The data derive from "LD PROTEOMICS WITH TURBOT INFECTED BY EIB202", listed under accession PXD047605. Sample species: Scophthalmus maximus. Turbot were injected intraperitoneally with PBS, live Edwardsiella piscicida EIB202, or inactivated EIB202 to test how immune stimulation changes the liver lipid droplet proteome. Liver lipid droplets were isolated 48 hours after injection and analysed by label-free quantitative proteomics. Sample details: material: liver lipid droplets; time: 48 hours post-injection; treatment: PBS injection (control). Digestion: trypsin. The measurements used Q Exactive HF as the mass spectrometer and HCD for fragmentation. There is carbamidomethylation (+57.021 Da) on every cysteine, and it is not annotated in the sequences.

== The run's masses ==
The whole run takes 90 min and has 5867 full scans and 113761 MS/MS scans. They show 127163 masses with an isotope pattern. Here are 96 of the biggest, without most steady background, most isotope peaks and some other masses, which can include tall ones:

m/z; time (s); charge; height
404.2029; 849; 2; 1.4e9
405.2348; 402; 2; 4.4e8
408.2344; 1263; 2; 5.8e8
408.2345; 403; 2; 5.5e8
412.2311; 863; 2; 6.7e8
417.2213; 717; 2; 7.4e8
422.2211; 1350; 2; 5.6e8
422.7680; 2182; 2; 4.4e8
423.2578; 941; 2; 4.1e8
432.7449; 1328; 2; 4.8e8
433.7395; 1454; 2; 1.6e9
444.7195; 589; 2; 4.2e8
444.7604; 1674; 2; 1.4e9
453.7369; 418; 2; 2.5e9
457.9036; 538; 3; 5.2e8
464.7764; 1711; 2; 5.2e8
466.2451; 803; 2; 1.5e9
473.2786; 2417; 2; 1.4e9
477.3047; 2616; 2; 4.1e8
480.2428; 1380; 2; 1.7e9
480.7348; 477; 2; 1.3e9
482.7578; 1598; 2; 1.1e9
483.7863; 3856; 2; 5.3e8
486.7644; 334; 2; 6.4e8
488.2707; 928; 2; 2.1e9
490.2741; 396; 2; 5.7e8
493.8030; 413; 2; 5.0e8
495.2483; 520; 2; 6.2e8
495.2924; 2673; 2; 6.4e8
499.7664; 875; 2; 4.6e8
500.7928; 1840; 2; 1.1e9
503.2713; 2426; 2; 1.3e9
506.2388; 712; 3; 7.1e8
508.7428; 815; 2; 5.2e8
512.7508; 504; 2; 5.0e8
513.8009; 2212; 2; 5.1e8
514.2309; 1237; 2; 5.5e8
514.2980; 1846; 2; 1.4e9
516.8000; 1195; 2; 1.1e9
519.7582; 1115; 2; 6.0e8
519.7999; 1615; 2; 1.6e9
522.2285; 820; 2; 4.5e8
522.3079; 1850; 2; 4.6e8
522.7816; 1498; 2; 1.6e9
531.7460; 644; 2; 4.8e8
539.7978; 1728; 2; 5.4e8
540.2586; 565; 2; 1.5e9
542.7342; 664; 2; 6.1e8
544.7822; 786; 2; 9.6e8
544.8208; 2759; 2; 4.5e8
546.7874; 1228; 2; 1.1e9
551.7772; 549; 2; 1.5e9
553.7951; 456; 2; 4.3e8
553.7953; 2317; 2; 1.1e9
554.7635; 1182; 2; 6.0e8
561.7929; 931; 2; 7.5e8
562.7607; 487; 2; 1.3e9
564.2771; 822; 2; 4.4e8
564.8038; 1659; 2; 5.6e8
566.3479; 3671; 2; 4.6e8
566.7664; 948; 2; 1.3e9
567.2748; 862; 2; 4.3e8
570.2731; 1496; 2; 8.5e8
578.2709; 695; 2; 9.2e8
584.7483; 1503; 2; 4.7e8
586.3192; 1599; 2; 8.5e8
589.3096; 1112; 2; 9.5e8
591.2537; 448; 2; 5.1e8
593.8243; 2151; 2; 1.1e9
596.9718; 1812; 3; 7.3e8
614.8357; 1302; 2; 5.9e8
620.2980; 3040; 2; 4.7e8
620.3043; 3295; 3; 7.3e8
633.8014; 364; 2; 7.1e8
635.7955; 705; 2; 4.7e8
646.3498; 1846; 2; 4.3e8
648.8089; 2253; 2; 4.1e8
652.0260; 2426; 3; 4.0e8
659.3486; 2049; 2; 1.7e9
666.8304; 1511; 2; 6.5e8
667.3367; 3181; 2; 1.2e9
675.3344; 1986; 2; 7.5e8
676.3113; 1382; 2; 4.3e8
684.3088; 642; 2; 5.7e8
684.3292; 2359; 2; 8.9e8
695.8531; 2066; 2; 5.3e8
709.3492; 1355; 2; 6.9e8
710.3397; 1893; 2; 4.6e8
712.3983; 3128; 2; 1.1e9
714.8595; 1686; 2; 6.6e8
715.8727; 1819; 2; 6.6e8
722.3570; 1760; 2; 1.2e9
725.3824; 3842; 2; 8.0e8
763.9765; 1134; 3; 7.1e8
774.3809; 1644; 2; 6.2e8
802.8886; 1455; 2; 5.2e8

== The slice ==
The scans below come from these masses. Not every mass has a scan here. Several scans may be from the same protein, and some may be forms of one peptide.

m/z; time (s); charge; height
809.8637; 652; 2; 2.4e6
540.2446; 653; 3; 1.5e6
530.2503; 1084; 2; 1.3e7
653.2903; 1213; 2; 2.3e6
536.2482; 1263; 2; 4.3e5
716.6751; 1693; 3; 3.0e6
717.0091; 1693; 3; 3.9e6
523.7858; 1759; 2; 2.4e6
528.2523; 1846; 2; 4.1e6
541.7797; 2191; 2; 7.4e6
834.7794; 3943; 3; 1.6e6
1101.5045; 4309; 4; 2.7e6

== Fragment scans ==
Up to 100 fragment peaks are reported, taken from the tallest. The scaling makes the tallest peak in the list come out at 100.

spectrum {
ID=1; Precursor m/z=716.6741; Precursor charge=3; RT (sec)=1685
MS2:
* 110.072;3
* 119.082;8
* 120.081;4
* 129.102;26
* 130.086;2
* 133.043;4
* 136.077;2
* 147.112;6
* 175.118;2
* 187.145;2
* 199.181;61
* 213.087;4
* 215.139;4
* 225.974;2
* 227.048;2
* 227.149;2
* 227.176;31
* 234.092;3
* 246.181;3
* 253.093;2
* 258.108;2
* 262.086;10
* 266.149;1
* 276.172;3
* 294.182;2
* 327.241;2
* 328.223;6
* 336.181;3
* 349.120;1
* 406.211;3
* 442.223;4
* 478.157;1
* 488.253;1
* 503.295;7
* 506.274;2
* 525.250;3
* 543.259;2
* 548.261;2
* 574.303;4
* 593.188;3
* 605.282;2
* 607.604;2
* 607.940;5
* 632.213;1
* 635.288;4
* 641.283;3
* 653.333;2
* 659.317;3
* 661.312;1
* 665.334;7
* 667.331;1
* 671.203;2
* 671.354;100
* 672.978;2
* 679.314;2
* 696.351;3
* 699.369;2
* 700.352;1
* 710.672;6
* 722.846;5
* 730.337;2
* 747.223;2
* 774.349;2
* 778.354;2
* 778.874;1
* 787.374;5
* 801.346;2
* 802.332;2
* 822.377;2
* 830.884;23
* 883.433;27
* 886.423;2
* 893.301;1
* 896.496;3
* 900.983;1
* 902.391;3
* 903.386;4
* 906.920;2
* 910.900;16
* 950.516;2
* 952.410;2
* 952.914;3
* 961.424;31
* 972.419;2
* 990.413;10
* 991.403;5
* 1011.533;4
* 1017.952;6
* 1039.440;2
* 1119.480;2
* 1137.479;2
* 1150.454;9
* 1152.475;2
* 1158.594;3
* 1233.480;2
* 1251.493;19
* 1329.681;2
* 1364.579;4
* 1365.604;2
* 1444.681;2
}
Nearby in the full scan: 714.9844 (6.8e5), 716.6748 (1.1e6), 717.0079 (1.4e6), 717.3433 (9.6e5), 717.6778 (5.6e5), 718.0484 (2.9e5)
Leading candidate: LLTCSEDGNFKPDPPACVK
Confidence: 99%
Alternative assignments: n/a
Peak identities: 120.081 imm(F), 129.102 y(1)-H2O, 130.086 y(1)-NH3, 133.043 imm(C(cam)), 147.112 y(1), 187.145 LT-CO internal, 199.181 a(2), 213.087 PD internal, 215.139 LT internal, 227.176 b(2), 234.092 TC-CO internal, 246.181 y(2), 262.086 TC internal, 266.149 PPA internal, 276.172 FK internal, 328.223 b(3), 336.181 y(6)++, 349.120 TCS internal, 406.211 y(3), 442.223 y(8)++, 478.157 TCSE internal, 488.253 b(4), 506.274 y(9)++, 525.250 PPACV internal, 574.303 y(5), 607.604 y(16)+++, 607.940 y(16)+++ 13C, 641.283 y(17)+++, 665.334 y(12)++, 671.354 y(6), 710.672 precursor-H2O+++, 722.846 y(13)++, 730.337 b(13)-H2O++, 778.354 y(14)-H2O++, 787.374 y(14)++, 801.346 b(7)-H2O, 822.377 y(15)-NH3++, 830.884 y(15)++, 883.433 y(8), 902.391 y(16)-NH3++, 910.900 y(16)++, 952.410 y(17)-H2O++, 952.914 y(17)-NH3++, 961.424 y(17)++, 972.419 b(9)-H2O, 990.413 b(9), 1011.533 y(9), 1017.952 y(18)++, 1119.480 b(10)-H2O, 1137.479 b(10), 1158.594 y(10), 1444.681 y(13)

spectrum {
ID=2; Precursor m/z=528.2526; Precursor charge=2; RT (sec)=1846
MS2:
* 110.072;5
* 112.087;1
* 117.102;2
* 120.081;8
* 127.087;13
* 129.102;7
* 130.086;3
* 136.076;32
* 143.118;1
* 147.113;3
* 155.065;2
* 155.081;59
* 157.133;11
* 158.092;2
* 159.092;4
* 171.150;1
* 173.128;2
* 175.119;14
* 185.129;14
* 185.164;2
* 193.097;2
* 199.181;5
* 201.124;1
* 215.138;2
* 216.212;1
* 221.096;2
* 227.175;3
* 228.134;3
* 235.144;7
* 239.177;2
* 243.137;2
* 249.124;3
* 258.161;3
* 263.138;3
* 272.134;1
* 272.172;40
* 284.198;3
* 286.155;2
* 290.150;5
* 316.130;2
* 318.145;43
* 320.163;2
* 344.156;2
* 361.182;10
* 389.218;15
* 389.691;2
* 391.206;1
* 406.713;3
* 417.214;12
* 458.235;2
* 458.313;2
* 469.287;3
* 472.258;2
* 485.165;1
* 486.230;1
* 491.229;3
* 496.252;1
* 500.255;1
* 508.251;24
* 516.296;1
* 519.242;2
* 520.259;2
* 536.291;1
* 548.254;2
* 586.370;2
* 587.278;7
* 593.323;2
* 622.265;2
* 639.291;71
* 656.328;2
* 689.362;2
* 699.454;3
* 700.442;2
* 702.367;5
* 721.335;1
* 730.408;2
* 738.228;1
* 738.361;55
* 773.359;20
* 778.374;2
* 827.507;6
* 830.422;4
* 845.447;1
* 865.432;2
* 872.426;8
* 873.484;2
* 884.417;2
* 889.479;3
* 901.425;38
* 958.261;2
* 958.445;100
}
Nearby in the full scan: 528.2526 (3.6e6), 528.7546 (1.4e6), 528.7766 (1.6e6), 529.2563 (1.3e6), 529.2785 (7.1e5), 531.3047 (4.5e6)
Leading candidate: PGYVMFGER
Confidence: 99%
Alternative assignments: n/a
Peak identities: 112.087 imm(R-NH3), 120.081 imm(F), 127.087 a(2), 136.076 imm(Y), 155.081 b(2), 158.092 y(1)-NH3, 175.119 y(1), 235.144 YV-CO internal, 263.138 YV internal, 290.150 a(3), 318.145 b(3), 344.156 y(3)-NH3, 361.182 y(3), 389.218 a(4), 417.214 b(4), 491.229 y(4)-NH3, 508.251 y(4), 519.242 precursor-H2O++, 520.259 a(5), 548.254 b(5), 622.265 y(5)-NH3, 639.291 y(5), 721.335 y(6)-NH3, 738.361 y(6), 901.425 y(7), 958.445 y(8)

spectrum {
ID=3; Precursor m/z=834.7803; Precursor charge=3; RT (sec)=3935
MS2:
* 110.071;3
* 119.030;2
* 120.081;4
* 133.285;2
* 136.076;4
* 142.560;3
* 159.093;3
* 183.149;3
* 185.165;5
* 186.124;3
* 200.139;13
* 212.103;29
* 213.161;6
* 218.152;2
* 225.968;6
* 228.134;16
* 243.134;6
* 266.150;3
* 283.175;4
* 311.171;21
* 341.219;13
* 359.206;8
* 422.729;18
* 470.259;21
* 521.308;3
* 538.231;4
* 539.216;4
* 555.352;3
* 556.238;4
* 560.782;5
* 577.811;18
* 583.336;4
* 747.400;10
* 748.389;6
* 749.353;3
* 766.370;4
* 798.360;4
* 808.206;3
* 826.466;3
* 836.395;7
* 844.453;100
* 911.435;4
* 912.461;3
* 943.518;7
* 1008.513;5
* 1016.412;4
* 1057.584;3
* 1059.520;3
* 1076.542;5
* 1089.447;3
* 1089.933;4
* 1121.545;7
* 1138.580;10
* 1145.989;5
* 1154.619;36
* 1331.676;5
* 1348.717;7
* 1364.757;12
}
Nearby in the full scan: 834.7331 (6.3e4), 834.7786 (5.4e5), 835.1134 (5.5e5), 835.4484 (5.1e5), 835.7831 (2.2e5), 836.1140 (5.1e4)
Leading candidate: NLLEIGGPENTPLPNVPSTSLPSR
Confidence: 90%
Alternative assignments: n/a
Peak identities: 200.139 a(2), 212.103 PN internal, 228.134 b(2), 243.134 LE internal, 311.171 PNV internal, 341.219 b(3), 359.206 y(3), 422.729 y(8)++, 470.259 b(4), 521.308 PLPNV internal, 555.352 a(5), 577.811 y(11)++, 583.336 b(5), 747.400 y(7), 844.453 y(8), 943.518 y(9), 1008.513 y(20)-NH3++, 1057.584 y(10), 1121.545 b(11)-NH3, 1138.580 b(11), 1154.619 y(11), 1331.676 b(13)-NH3, 1348.717 b(13), 1364.757 y(13)

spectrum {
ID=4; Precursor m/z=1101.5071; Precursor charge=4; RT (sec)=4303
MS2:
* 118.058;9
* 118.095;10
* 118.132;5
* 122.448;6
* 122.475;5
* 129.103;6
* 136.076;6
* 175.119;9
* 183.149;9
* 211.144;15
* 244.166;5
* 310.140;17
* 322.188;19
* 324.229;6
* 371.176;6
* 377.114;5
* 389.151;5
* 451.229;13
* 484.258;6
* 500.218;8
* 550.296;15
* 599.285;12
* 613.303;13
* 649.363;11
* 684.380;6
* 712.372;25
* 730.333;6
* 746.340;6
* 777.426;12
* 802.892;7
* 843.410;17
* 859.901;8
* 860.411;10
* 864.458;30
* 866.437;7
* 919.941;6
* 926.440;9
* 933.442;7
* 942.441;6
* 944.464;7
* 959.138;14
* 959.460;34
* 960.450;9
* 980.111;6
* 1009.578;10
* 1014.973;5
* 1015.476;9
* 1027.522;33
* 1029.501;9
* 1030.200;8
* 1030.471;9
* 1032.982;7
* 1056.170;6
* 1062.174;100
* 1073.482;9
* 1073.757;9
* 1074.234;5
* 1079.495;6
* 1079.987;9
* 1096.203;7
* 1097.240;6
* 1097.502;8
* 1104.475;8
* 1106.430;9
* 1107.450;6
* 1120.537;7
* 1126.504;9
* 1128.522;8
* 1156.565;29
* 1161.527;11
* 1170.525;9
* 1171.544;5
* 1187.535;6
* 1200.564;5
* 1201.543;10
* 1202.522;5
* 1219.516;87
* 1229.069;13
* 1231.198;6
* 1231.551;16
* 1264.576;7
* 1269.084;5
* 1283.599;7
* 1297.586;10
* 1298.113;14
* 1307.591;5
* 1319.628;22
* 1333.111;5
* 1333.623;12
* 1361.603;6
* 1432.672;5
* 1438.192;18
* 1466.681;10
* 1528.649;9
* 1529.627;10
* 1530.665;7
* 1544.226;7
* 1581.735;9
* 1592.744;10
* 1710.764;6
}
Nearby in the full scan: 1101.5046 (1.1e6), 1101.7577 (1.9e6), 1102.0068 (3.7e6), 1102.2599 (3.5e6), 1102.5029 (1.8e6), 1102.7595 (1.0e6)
Leading candidate: LPLCEVMTCDPPDPIAHGTFSPEKEDFYEYSQVVEFR
Confidence: 95%
Alternative assignments: n/a
Peak identities: 136.076 imm(Y), 175.119 y(1), 183.149 a(2), 211.144 b(2), 310.140 DPP internal, 322.188 y(2), 324.229 b(3), 371.176 PLC internal, 377.114 TCD internal, 389.151 CEV internal, 451.229 y(3), 484.258 b(4), 500.218 PLCE internal, 550.296 y(4), 599.285 PLCEV internal, 613.303 b(5), 649.363 y(5), 684.380 a(6), 712.372 b(6), 746.340 PEKEDF internal, 777.426 y(6), 843.410 b(7), 864.458 y(7), 919.941 y(14)++, 926.440 b(8)-H2O, 944.464 b(8), 959.138 y(24)+++, 1027.522 y(8), 1032.982 y(16)++, 1062.174 y(27)+++, 1097.240 precursor-NH3++++, 1104.475 b(9), 1126.504 b(20)++, 1156.565 y(9), 1187.535 y(30)+++, 1200.564 y(19)++, 1219.516 b(10), 1229.069 y(20)++, 1297.586 y(21)++, 1319.628 y(10), 1333.111 y(22)++, 1333.623 y(22)++ 13C, 1438.192 y(24)++, 1466.681 y(11), 1528.649 b(13), 1544.226 y(26)++, 1581.735 y(12), 1592.744 y(27)++, 1710.764 y(13)

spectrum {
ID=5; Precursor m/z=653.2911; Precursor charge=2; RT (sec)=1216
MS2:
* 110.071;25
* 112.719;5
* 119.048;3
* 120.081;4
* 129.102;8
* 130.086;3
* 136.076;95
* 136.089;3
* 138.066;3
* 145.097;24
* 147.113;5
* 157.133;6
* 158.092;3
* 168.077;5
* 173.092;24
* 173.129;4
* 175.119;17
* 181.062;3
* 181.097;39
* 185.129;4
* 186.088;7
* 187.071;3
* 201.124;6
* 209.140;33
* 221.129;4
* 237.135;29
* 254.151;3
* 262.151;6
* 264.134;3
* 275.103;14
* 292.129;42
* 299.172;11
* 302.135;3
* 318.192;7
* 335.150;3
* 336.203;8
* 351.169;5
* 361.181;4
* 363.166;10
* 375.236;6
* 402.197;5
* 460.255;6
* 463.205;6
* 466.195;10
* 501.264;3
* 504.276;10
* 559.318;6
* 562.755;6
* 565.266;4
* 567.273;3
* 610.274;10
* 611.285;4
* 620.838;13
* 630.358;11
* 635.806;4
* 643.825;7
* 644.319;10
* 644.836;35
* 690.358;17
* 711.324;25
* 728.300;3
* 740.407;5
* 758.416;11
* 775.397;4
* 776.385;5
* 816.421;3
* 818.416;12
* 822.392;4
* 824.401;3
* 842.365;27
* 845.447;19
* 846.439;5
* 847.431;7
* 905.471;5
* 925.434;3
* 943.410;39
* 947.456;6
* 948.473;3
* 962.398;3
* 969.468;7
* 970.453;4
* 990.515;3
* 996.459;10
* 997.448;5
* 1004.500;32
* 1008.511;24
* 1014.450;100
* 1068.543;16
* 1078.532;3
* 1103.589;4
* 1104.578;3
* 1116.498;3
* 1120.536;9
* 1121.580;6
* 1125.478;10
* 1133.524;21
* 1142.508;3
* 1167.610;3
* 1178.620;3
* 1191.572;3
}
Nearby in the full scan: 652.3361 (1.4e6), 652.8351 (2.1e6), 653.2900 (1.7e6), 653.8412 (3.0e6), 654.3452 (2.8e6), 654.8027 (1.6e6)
Leading candidate: YQATMTFQCR
Confidence: 99%
Alternative assignments: n/a
Peak identities: 120.081 imm(F), 136.076 imm(Y), 158.092 y(1)-NH3, 175.119 y(1), 264.134 a(2), 275.103 b(2)-NH3, 292.129 b(2), 335.150 y(2), 363.166 b(3), 463.205 y(3), 562.755 y(9)-H2O++, 610.274 y(4), 711.324 y(5), 842.365 y(6), 943.410 y(7), 1014.450 y(8), 1125.478 y(9)-NH3, 1142.508 y(9)

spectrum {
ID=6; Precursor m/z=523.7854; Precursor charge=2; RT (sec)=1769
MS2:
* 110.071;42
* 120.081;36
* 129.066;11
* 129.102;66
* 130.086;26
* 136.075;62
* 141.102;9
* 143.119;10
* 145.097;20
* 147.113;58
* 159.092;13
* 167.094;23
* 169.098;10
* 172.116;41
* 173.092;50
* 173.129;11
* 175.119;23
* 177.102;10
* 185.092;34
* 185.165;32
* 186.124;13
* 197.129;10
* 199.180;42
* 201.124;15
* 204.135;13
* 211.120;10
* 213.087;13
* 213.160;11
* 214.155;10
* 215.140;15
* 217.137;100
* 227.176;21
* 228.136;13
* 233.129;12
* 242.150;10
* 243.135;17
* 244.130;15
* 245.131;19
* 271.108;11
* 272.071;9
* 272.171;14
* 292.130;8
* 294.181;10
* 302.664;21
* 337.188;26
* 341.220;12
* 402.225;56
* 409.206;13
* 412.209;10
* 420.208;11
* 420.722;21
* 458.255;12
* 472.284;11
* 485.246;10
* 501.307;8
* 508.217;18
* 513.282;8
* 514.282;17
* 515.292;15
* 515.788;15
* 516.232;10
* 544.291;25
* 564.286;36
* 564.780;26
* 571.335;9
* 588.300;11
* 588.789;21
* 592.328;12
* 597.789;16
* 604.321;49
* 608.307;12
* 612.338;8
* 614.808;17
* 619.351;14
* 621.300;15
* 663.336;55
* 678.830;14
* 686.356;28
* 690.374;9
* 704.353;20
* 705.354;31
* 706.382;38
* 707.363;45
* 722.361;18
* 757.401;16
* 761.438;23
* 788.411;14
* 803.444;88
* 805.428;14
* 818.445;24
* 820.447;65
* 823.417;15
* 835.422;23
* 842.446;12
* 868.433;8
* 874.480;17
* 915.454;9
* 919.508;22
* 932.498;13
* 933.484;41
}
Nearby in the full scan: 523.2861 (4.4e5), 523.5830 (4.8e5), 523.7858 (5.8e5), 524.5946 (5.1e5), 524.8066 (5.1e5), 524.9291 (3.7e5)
Leading candidate: TAAPSFSPLR
Confidence: 90%
Alternative assignments: n/a
Peak identities: 120.081 imm(F), 145.097 a(2), 173.092 b(2), 175.119 y(1), 244.130 b(3), 402.225 y(7)++, 472.284 y(4), 619.351 y(5), 706.382 y(6), 803.444 y(7), 874.480 y(8)

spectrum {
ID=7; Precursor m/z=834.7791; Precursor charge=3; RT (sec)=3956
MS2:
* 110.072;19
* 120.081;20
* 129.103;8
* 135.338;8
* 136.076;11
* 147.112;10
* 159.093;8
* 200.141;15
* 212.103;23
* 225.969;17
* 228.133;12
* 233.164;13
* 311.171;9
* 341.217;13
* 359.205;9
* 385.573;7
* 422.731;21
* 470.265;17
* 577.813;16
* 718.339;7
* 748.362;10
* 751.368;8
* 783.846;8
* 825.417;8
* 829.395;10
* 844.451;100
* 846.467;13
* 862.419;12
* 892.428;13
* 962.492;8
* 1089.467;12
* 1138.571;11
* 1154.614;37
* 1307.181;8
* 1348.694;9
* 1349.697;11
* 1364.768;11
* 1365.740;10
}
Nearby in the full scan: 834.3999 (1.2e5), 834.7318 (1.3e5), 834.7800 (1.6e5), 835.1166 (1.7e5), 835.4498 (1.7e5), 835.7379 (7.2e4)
Same precursor as scan 3 and at about the same time. The peaks in common include that scan's b(11), b(13), y(3), y(8), y(8)++, y(11), y(11)++ and y(13).
Leading candidate: NLLEIGGPENTPLPNVPSTSLPSR
Confidence: 90%
Alternative assignments: n/a
Peak identities: 200.141 a(2), 212.103 PN internal, 228.133 b(2), 311.171 PNV internal, 341.217 b(3), 359.205 y(3), 422.731 y(8)++, 470.265 b(4), 577.813 y(11)++, 844.451 y(8), 1138.571 b(11), 1154.614 y(11), 1348.694 b(13), 1349.697 b(13) 13C, 1364.768 y(13)

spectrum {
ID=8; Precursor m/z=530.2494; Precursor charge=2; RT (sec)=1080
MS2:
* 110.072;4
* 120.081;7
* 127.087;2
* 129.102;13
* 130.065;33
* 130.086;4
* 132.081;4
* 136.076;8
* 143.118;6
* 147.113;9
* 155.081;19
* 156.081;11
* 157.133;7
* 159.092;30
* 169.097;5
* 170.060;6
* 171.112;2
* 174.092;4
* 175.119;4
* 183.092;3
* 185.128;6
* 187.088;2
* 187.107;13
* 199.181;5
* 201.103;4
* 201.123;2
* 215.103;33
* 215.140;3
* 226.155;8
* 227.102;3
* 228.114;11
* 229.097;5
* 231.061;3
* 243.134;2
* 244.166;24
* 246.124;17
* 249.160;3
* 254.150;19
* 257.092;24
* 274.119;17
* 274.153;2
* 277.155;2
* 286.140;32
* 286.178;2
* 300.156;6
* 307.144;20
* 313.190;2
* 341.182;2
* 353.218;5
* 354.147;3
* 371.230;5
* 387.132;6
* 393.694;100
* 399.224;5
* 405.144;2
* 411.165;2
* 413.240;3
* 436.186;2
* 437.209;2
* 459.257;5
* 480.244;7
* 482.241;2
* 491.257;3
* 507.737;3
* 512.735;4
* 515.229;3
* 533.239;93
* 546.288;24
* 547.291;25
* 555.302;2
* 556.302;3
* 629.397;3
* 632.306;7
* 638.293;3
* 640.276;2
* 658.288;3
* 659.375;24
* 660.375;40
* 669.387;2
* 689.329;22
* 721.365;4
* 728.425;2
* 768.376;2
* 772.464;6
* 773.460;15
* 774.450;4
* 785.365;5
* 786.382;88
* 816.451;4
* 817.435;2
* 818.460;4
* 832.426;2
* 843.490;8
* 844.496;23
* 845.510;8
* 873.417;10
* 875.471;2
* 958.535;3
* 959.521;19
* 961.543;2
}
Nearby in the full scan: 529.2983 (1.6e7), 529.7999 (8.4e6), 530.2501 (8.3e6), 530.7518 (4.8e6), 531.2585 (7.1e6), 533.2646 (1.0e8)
Leading candidate: WSPGVPECK
Confidence: 99%
Alternative assignments: n/a
Peak identities: 129.102 y(1)-H2O, 130.086 y(1)-NH3, 147.113 y(1), 159.092 imm(W), 246.124 a(2), 254.150 PGV internal, 274.119 b(2), 307.144 y(2), 341.182 SPGV internal, 387.132 PEC internal, 393.694 y(7)++, 436.186 y(3), 437.209 y(8)++, 480.244 PGVPE internal, 515.229 y(4)-H2O, 533.239 y(4), 632.306 y(5), 640.276 PGVPEC internal, 689.329 y(6), 768.376 y(7)-H2O, 786.382 y(7), 873.417 y(8)
Probable second peptide in the scan: VDALLSSQPK/2 at m/z 529.30, with 215.103 b(2), 244.166 y(2), 286.140 b(3), 399.224 b(4), 459.257 y(4), 546.288 y(5), 659.375 y(6), 843.490 y(8)

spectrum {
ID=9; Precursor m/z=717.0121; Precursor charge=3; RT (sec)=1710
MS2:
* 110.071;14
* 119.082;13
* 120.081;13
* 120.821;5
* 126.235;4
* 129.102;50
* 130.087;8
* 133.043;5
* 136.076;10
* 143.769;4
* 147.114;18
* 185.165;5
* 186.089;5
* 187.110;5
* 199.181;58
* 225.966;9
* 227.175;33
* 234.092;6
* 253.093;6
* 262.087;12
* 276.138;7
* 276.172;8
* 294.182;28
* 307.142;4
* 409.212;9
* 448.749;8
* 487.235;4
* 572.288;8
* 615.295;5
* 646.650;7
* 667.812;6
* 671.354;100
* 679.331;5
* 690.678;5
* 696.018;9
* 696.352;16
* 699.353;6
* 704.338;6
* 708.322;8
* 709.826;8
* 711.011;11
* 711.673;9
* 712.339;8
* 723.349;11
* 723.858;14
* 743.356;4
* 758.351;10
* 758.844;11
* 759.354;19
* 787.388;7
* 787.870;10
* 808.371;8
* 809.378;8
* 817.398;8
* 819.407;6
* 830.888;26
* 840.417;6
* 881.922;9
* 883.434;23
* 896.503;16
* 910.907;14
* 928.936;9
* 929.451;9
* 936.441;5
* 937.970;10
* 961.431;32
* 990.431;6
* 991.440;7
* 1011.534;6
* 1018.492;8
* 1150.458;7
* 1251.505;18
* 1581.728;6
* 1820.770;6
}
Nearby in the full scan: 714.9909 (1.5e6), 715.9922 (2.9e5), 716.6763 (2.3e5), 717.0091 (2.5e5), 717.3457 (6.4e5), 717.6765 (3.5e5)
Leading candidate: LLTCSEDGNFKPDPPACVK isolated at M+1
Confidence: 99%
Alternative assignments: n/a
Peak identities: 120.081 imm(F), 129.102 y(1)-H2O, 130.087 y(1)-NH3, 133.043 imm(C(cam)), 147.114 y(1), 199.181 a(2), 227.175 b(2), 234.092 TC-CO internal, 262.087 TC internal, 276.172 FK internal, 671.354 y(6), 704.338 b(6), 711.011 precursor-NH3+++, 787.388 y(14)++, 787.870 b(14)++, 830.888 y(15)++, 883.434 y(8), 910.907 y(16)++, 961.431 y(17)++, 990.431 b(9), 991.440 b(9) 13C, 1011.534 y(9), 1820.770 y(16)

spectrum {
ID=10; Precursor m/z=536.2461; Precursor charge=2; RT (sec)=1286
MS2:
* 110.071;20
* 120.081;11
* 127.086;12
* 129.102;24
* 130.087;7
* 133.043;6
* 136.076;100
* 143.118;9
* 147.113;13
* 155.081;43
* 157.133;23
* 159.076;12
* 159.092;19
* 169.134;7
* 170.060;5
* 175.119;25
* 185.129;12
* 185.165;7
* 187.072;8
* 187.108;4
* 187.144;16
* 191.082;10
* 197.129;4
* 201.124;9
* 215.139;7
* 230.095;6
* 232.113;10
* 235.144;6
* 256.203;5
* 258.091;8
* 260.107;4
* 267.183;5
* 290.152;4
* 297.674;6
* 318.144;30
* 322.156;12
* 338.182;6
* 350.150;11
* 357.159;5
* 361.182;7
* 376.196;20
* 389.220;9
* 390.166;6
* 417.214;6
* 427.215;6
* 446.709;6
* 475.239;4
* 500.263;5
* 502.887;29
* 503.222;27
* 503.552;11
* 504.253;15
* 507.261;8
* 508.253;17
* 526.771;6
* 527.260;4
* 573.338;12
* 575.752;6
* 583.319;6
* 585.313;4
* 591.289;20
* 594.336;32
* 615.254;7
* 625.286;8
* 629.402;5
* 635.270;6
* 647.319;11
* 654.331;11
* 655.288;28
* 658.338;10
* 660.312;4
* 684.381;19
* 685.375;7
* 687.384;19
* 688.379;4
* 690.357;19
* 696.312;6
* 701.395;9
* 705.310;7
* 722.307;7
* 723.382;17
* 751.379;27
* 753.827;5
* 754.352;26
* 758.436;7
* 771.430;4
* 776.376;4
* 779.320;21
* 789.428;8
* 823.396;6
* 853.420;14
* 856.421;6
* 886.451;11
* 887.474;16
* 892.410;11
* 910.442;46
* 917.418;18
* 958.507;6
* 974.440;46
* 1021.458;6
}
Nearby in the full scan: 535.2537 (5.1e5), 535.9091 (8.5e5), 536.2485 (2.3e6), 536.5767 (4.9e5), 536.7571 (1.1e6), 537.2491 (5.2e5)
Relative to scan 2, this peptide measures about 15.99 Da heavier. Recurring here: that scan's b(2), b(3), b(4), y(1), y(3) and y(4). Moved by the same mass: scan 2's y(5) to 655.288, y(6) to 754.352, y(7) to 917.418, y(8) to 974.440.
Leading candidate: PGYVM(ox)FGER
Confidence: 90%
Alternative assignments: n/a
Peak identities: 120.081 imm(F), 127.086 a(2), 136.076 imm(Y), 155.081 b(2), 175.119 y(1), 290.152 a(3), 318.144 b(3), 361.182 y(3), 389.220 a(4), 417.214 b(4), 504.253 precursor-CH4SO++, 508.253 y(4), 591.289 y(5)-CH4SO, 647.319 b(6)-CH4SO, 655.288 y(5), 690.357 y(6)-CH4SO, 754.352 y(6), 853.420 y(7)-CH4SO, 910.442 y(8)-CH4SO, 917.418 y(7), 974.440 y(8)

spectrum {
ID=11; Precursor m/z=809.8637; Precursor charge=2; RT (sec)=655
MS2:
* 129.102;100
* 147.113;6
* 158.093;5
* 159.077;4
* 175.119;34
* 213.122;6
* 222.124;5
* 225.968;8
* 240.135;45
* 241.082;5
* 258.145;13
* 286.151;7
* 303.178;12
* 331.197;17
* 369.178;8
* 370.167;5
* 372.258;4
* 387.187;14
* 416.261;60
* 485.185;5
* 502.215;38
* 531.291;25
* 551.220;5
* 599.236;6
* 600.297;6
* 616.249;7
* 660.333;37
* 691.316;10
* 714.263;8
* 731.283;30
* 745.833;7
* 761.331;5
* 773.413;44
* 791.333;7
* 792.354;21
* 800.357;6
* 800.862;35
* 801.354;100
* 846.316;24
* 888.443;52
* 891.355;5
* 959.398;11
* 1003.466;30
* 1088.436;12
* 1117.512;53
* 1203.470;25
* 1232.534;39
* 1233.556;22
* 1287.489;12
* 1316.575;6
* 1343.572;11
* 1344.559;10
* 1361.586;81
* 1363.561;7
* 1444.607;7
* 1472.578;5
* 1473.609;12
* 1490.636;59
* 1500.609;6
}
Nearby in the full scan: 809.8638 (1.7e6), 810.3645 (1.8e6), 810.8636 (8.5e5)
Leading candidate: KEEDNDDIEDLQR
Confidence: 99%
Alternative assignments: n/a
Peak identities: 158.093 y(1)-NH3, 175.119 y(1), 240.135 b(2)-H2O, 258.145 b(2), 286.151 y(2)-NH3, 303.178 y(2), 369.178 b(3)-H2O, 387.187 b(3), 416.261 y(3), 485.185 b(4)-NH3, 502.215 b(4), 531.291 y(4), 599.236 b(5)-NH3, 616.249 b(5), 660.333 y(5), 714.263 b(6)-NH3, 731.283 b(6), 773.413 y(6), 800.862 precursor-H2O++, 801.354 precursor-NH3++, 846.316 b(7), 888.443 y(7), 959.398 b(8), 1003.466 y(8), 1088.436 b(9), 1117.512 y(9), 1203.470 b(10), 1232.534 y(10), 1343.572 y(11)-H2O, 1344.559 y(11)-NH3, 1361.586 y(11), 1444.607 b(12), 1473.609 y(12)-NH3, 1490.636 y(12)

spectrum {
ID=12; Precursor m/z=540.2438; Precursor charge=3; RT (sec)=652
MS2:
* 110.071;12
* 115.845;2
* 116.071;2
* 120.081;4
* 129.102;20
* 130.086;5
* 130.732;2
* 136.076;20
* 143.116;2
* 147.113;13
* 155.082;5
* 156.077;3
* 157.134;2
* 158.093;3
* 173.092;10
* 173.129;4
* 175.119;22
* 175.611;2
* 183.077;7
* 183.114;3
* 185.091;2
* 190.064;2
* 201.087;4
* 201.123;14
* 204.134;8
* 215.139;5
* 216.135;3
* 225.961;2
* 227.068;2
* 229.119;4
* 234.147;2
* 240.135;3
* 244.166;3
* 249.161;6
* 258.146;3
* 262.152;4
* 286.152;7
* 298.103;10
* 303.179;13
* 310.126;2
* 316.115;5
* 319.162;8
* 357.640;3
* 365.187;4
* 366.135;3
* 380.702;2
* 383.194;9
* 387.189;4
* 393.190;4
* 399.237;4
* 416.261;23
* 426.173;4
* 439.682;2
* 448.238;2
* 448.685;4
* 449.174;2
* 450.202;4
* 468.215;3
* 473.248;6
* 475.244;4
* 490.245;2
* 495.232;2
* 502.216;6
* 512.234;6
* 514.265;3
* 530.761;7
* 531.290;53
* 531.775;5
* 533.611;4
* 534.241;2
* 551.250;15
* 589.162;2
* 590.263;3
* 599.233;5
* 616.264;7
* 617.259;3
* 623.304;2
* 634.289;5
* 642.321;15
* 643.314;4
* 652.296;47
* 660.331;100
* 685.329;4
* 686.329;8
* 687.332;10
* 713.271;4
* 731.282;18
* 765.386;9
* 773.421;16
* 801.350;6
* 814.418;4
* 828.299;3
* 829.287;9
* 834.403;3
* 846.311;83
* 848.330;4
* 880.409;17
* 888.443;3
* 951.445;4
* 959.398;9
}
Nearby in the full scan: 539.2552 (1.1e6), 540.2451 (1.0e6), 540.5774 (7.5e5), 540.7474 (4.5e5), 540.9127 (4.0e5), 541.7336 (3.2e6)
Same neutral mass as scan 11, at another charge and at about the same time. Shared peaks include that scan's b(8), y(1), y(2), y(3), y(4), y(5), y(6) and y(7).
Leading candidate: KEEDNDDIEDLQR
Confidence: 99%
Alternative assignments: n/a
Peak identities: 158.093 y(1)-NH3, 175.119 y(1), 185.091 b(3)-H2O++, 201.123 DI-CO internal, 229.119 DI internal, 240.135 b(2)-H2O, 258.146 b(2), 286.152 y(2)-NH3, 303.179 y(2), 387.189 b(3), 399.237 y(3)-NH3, 416.261 y(3), 502.216 b(4), 514.265 y(4)-NH3, 531.290 y(4), 534.241 precursor-H2O+++, 599.233 b(5)-NH3, 616.264 b(5), 642.321 y(5)-H2O, 660.331 y(5), 713.271 b(6)-H2O, 731.282 b(6), 773.421 y(6), 828.299 b(7)-H2O, 829.287 b(7)-NH3, 846.311 b(7), 888.443 y(7), 959.398 b(8)
Probable second peptide in the scan: EADITTMDGK/2 at m/z 540.75, with 147.113 y(1), 201.087 b(2), 204.134 y(2), 316.115 b(3), 319.162 y(3), 450.202 y(4), 551.250 y(5), 652.296 y(6), 765.386 y(7), 880.409 y(8), 951.445 y(9)

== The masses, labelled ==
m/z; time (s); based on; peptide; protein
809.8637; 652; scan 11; KEEDNDDIEDLQR; Putative charged multivesicular body protein 4c-like (A0A2U9BZ70)
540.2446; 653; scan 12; KEEDNDDIEDLQR; Putative charged multivesicular body protein 4c-like (A0A2U9BZ70)
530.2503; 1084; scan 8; WSPGVPECK; Putative membrane cofactor protein-like (A0A2U9C544)
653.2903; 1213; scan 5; YQATMTFQCR; Putative membrane cofactor protein-like (A0A2U9C544)
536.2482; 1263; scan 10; PGYVM(ox)FGER; Putative membrane cofactor protein-like (A0A2U9C544)
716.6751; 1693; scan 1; LLTCSEDGNFKPDPPACVK; Putative membrane cofactor protein-like (A0A2U9C544)
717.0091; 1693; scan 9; LLTCSEDGNFKPDPPACVK isolated at M+1; Putative membrane cofactor protein-like (A0A2U9C544)
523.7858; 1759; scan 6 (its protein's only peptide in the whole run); TAAPSFSPLR; Protein AF-17-like (A0A6A4T6P8) (rests on one peptide)
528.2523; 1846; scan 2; PGYVMFGER; Putative membrane cofactor protein-like (A0A2U9C544)
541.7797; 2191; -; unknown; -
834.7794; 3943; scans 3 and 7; NLLEIGGPENTPLPNVPSTSLPSR; Putative charged multivesicular body protein 4c-like (A0A2U9BZ70)
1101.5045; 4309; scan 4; LPLCEVMTCDPPDPIAHGTFSPEKEDFYEYSQVVEFR; Putative membrane cofactor protein-like (A0A2U9C544)

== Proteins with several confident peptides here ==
- Scans 1, 2, 4, 5, 8, 9 and 10: 5 peptides of Putative membrane cofactor protein-like (SMAX5B_014574, A0A2U9C544). These scans cover residues 153-189, 201-219, 242-260 and 270-278 of its 369 residues.
- Scans 3, 7, 11 and 12: 2 peptides of Putative charged multivesicular body protein 4c-like (LOC118316834, A0A2U9BZ70). These scans cover residues 177-200 and 204-216 of its 222 residues.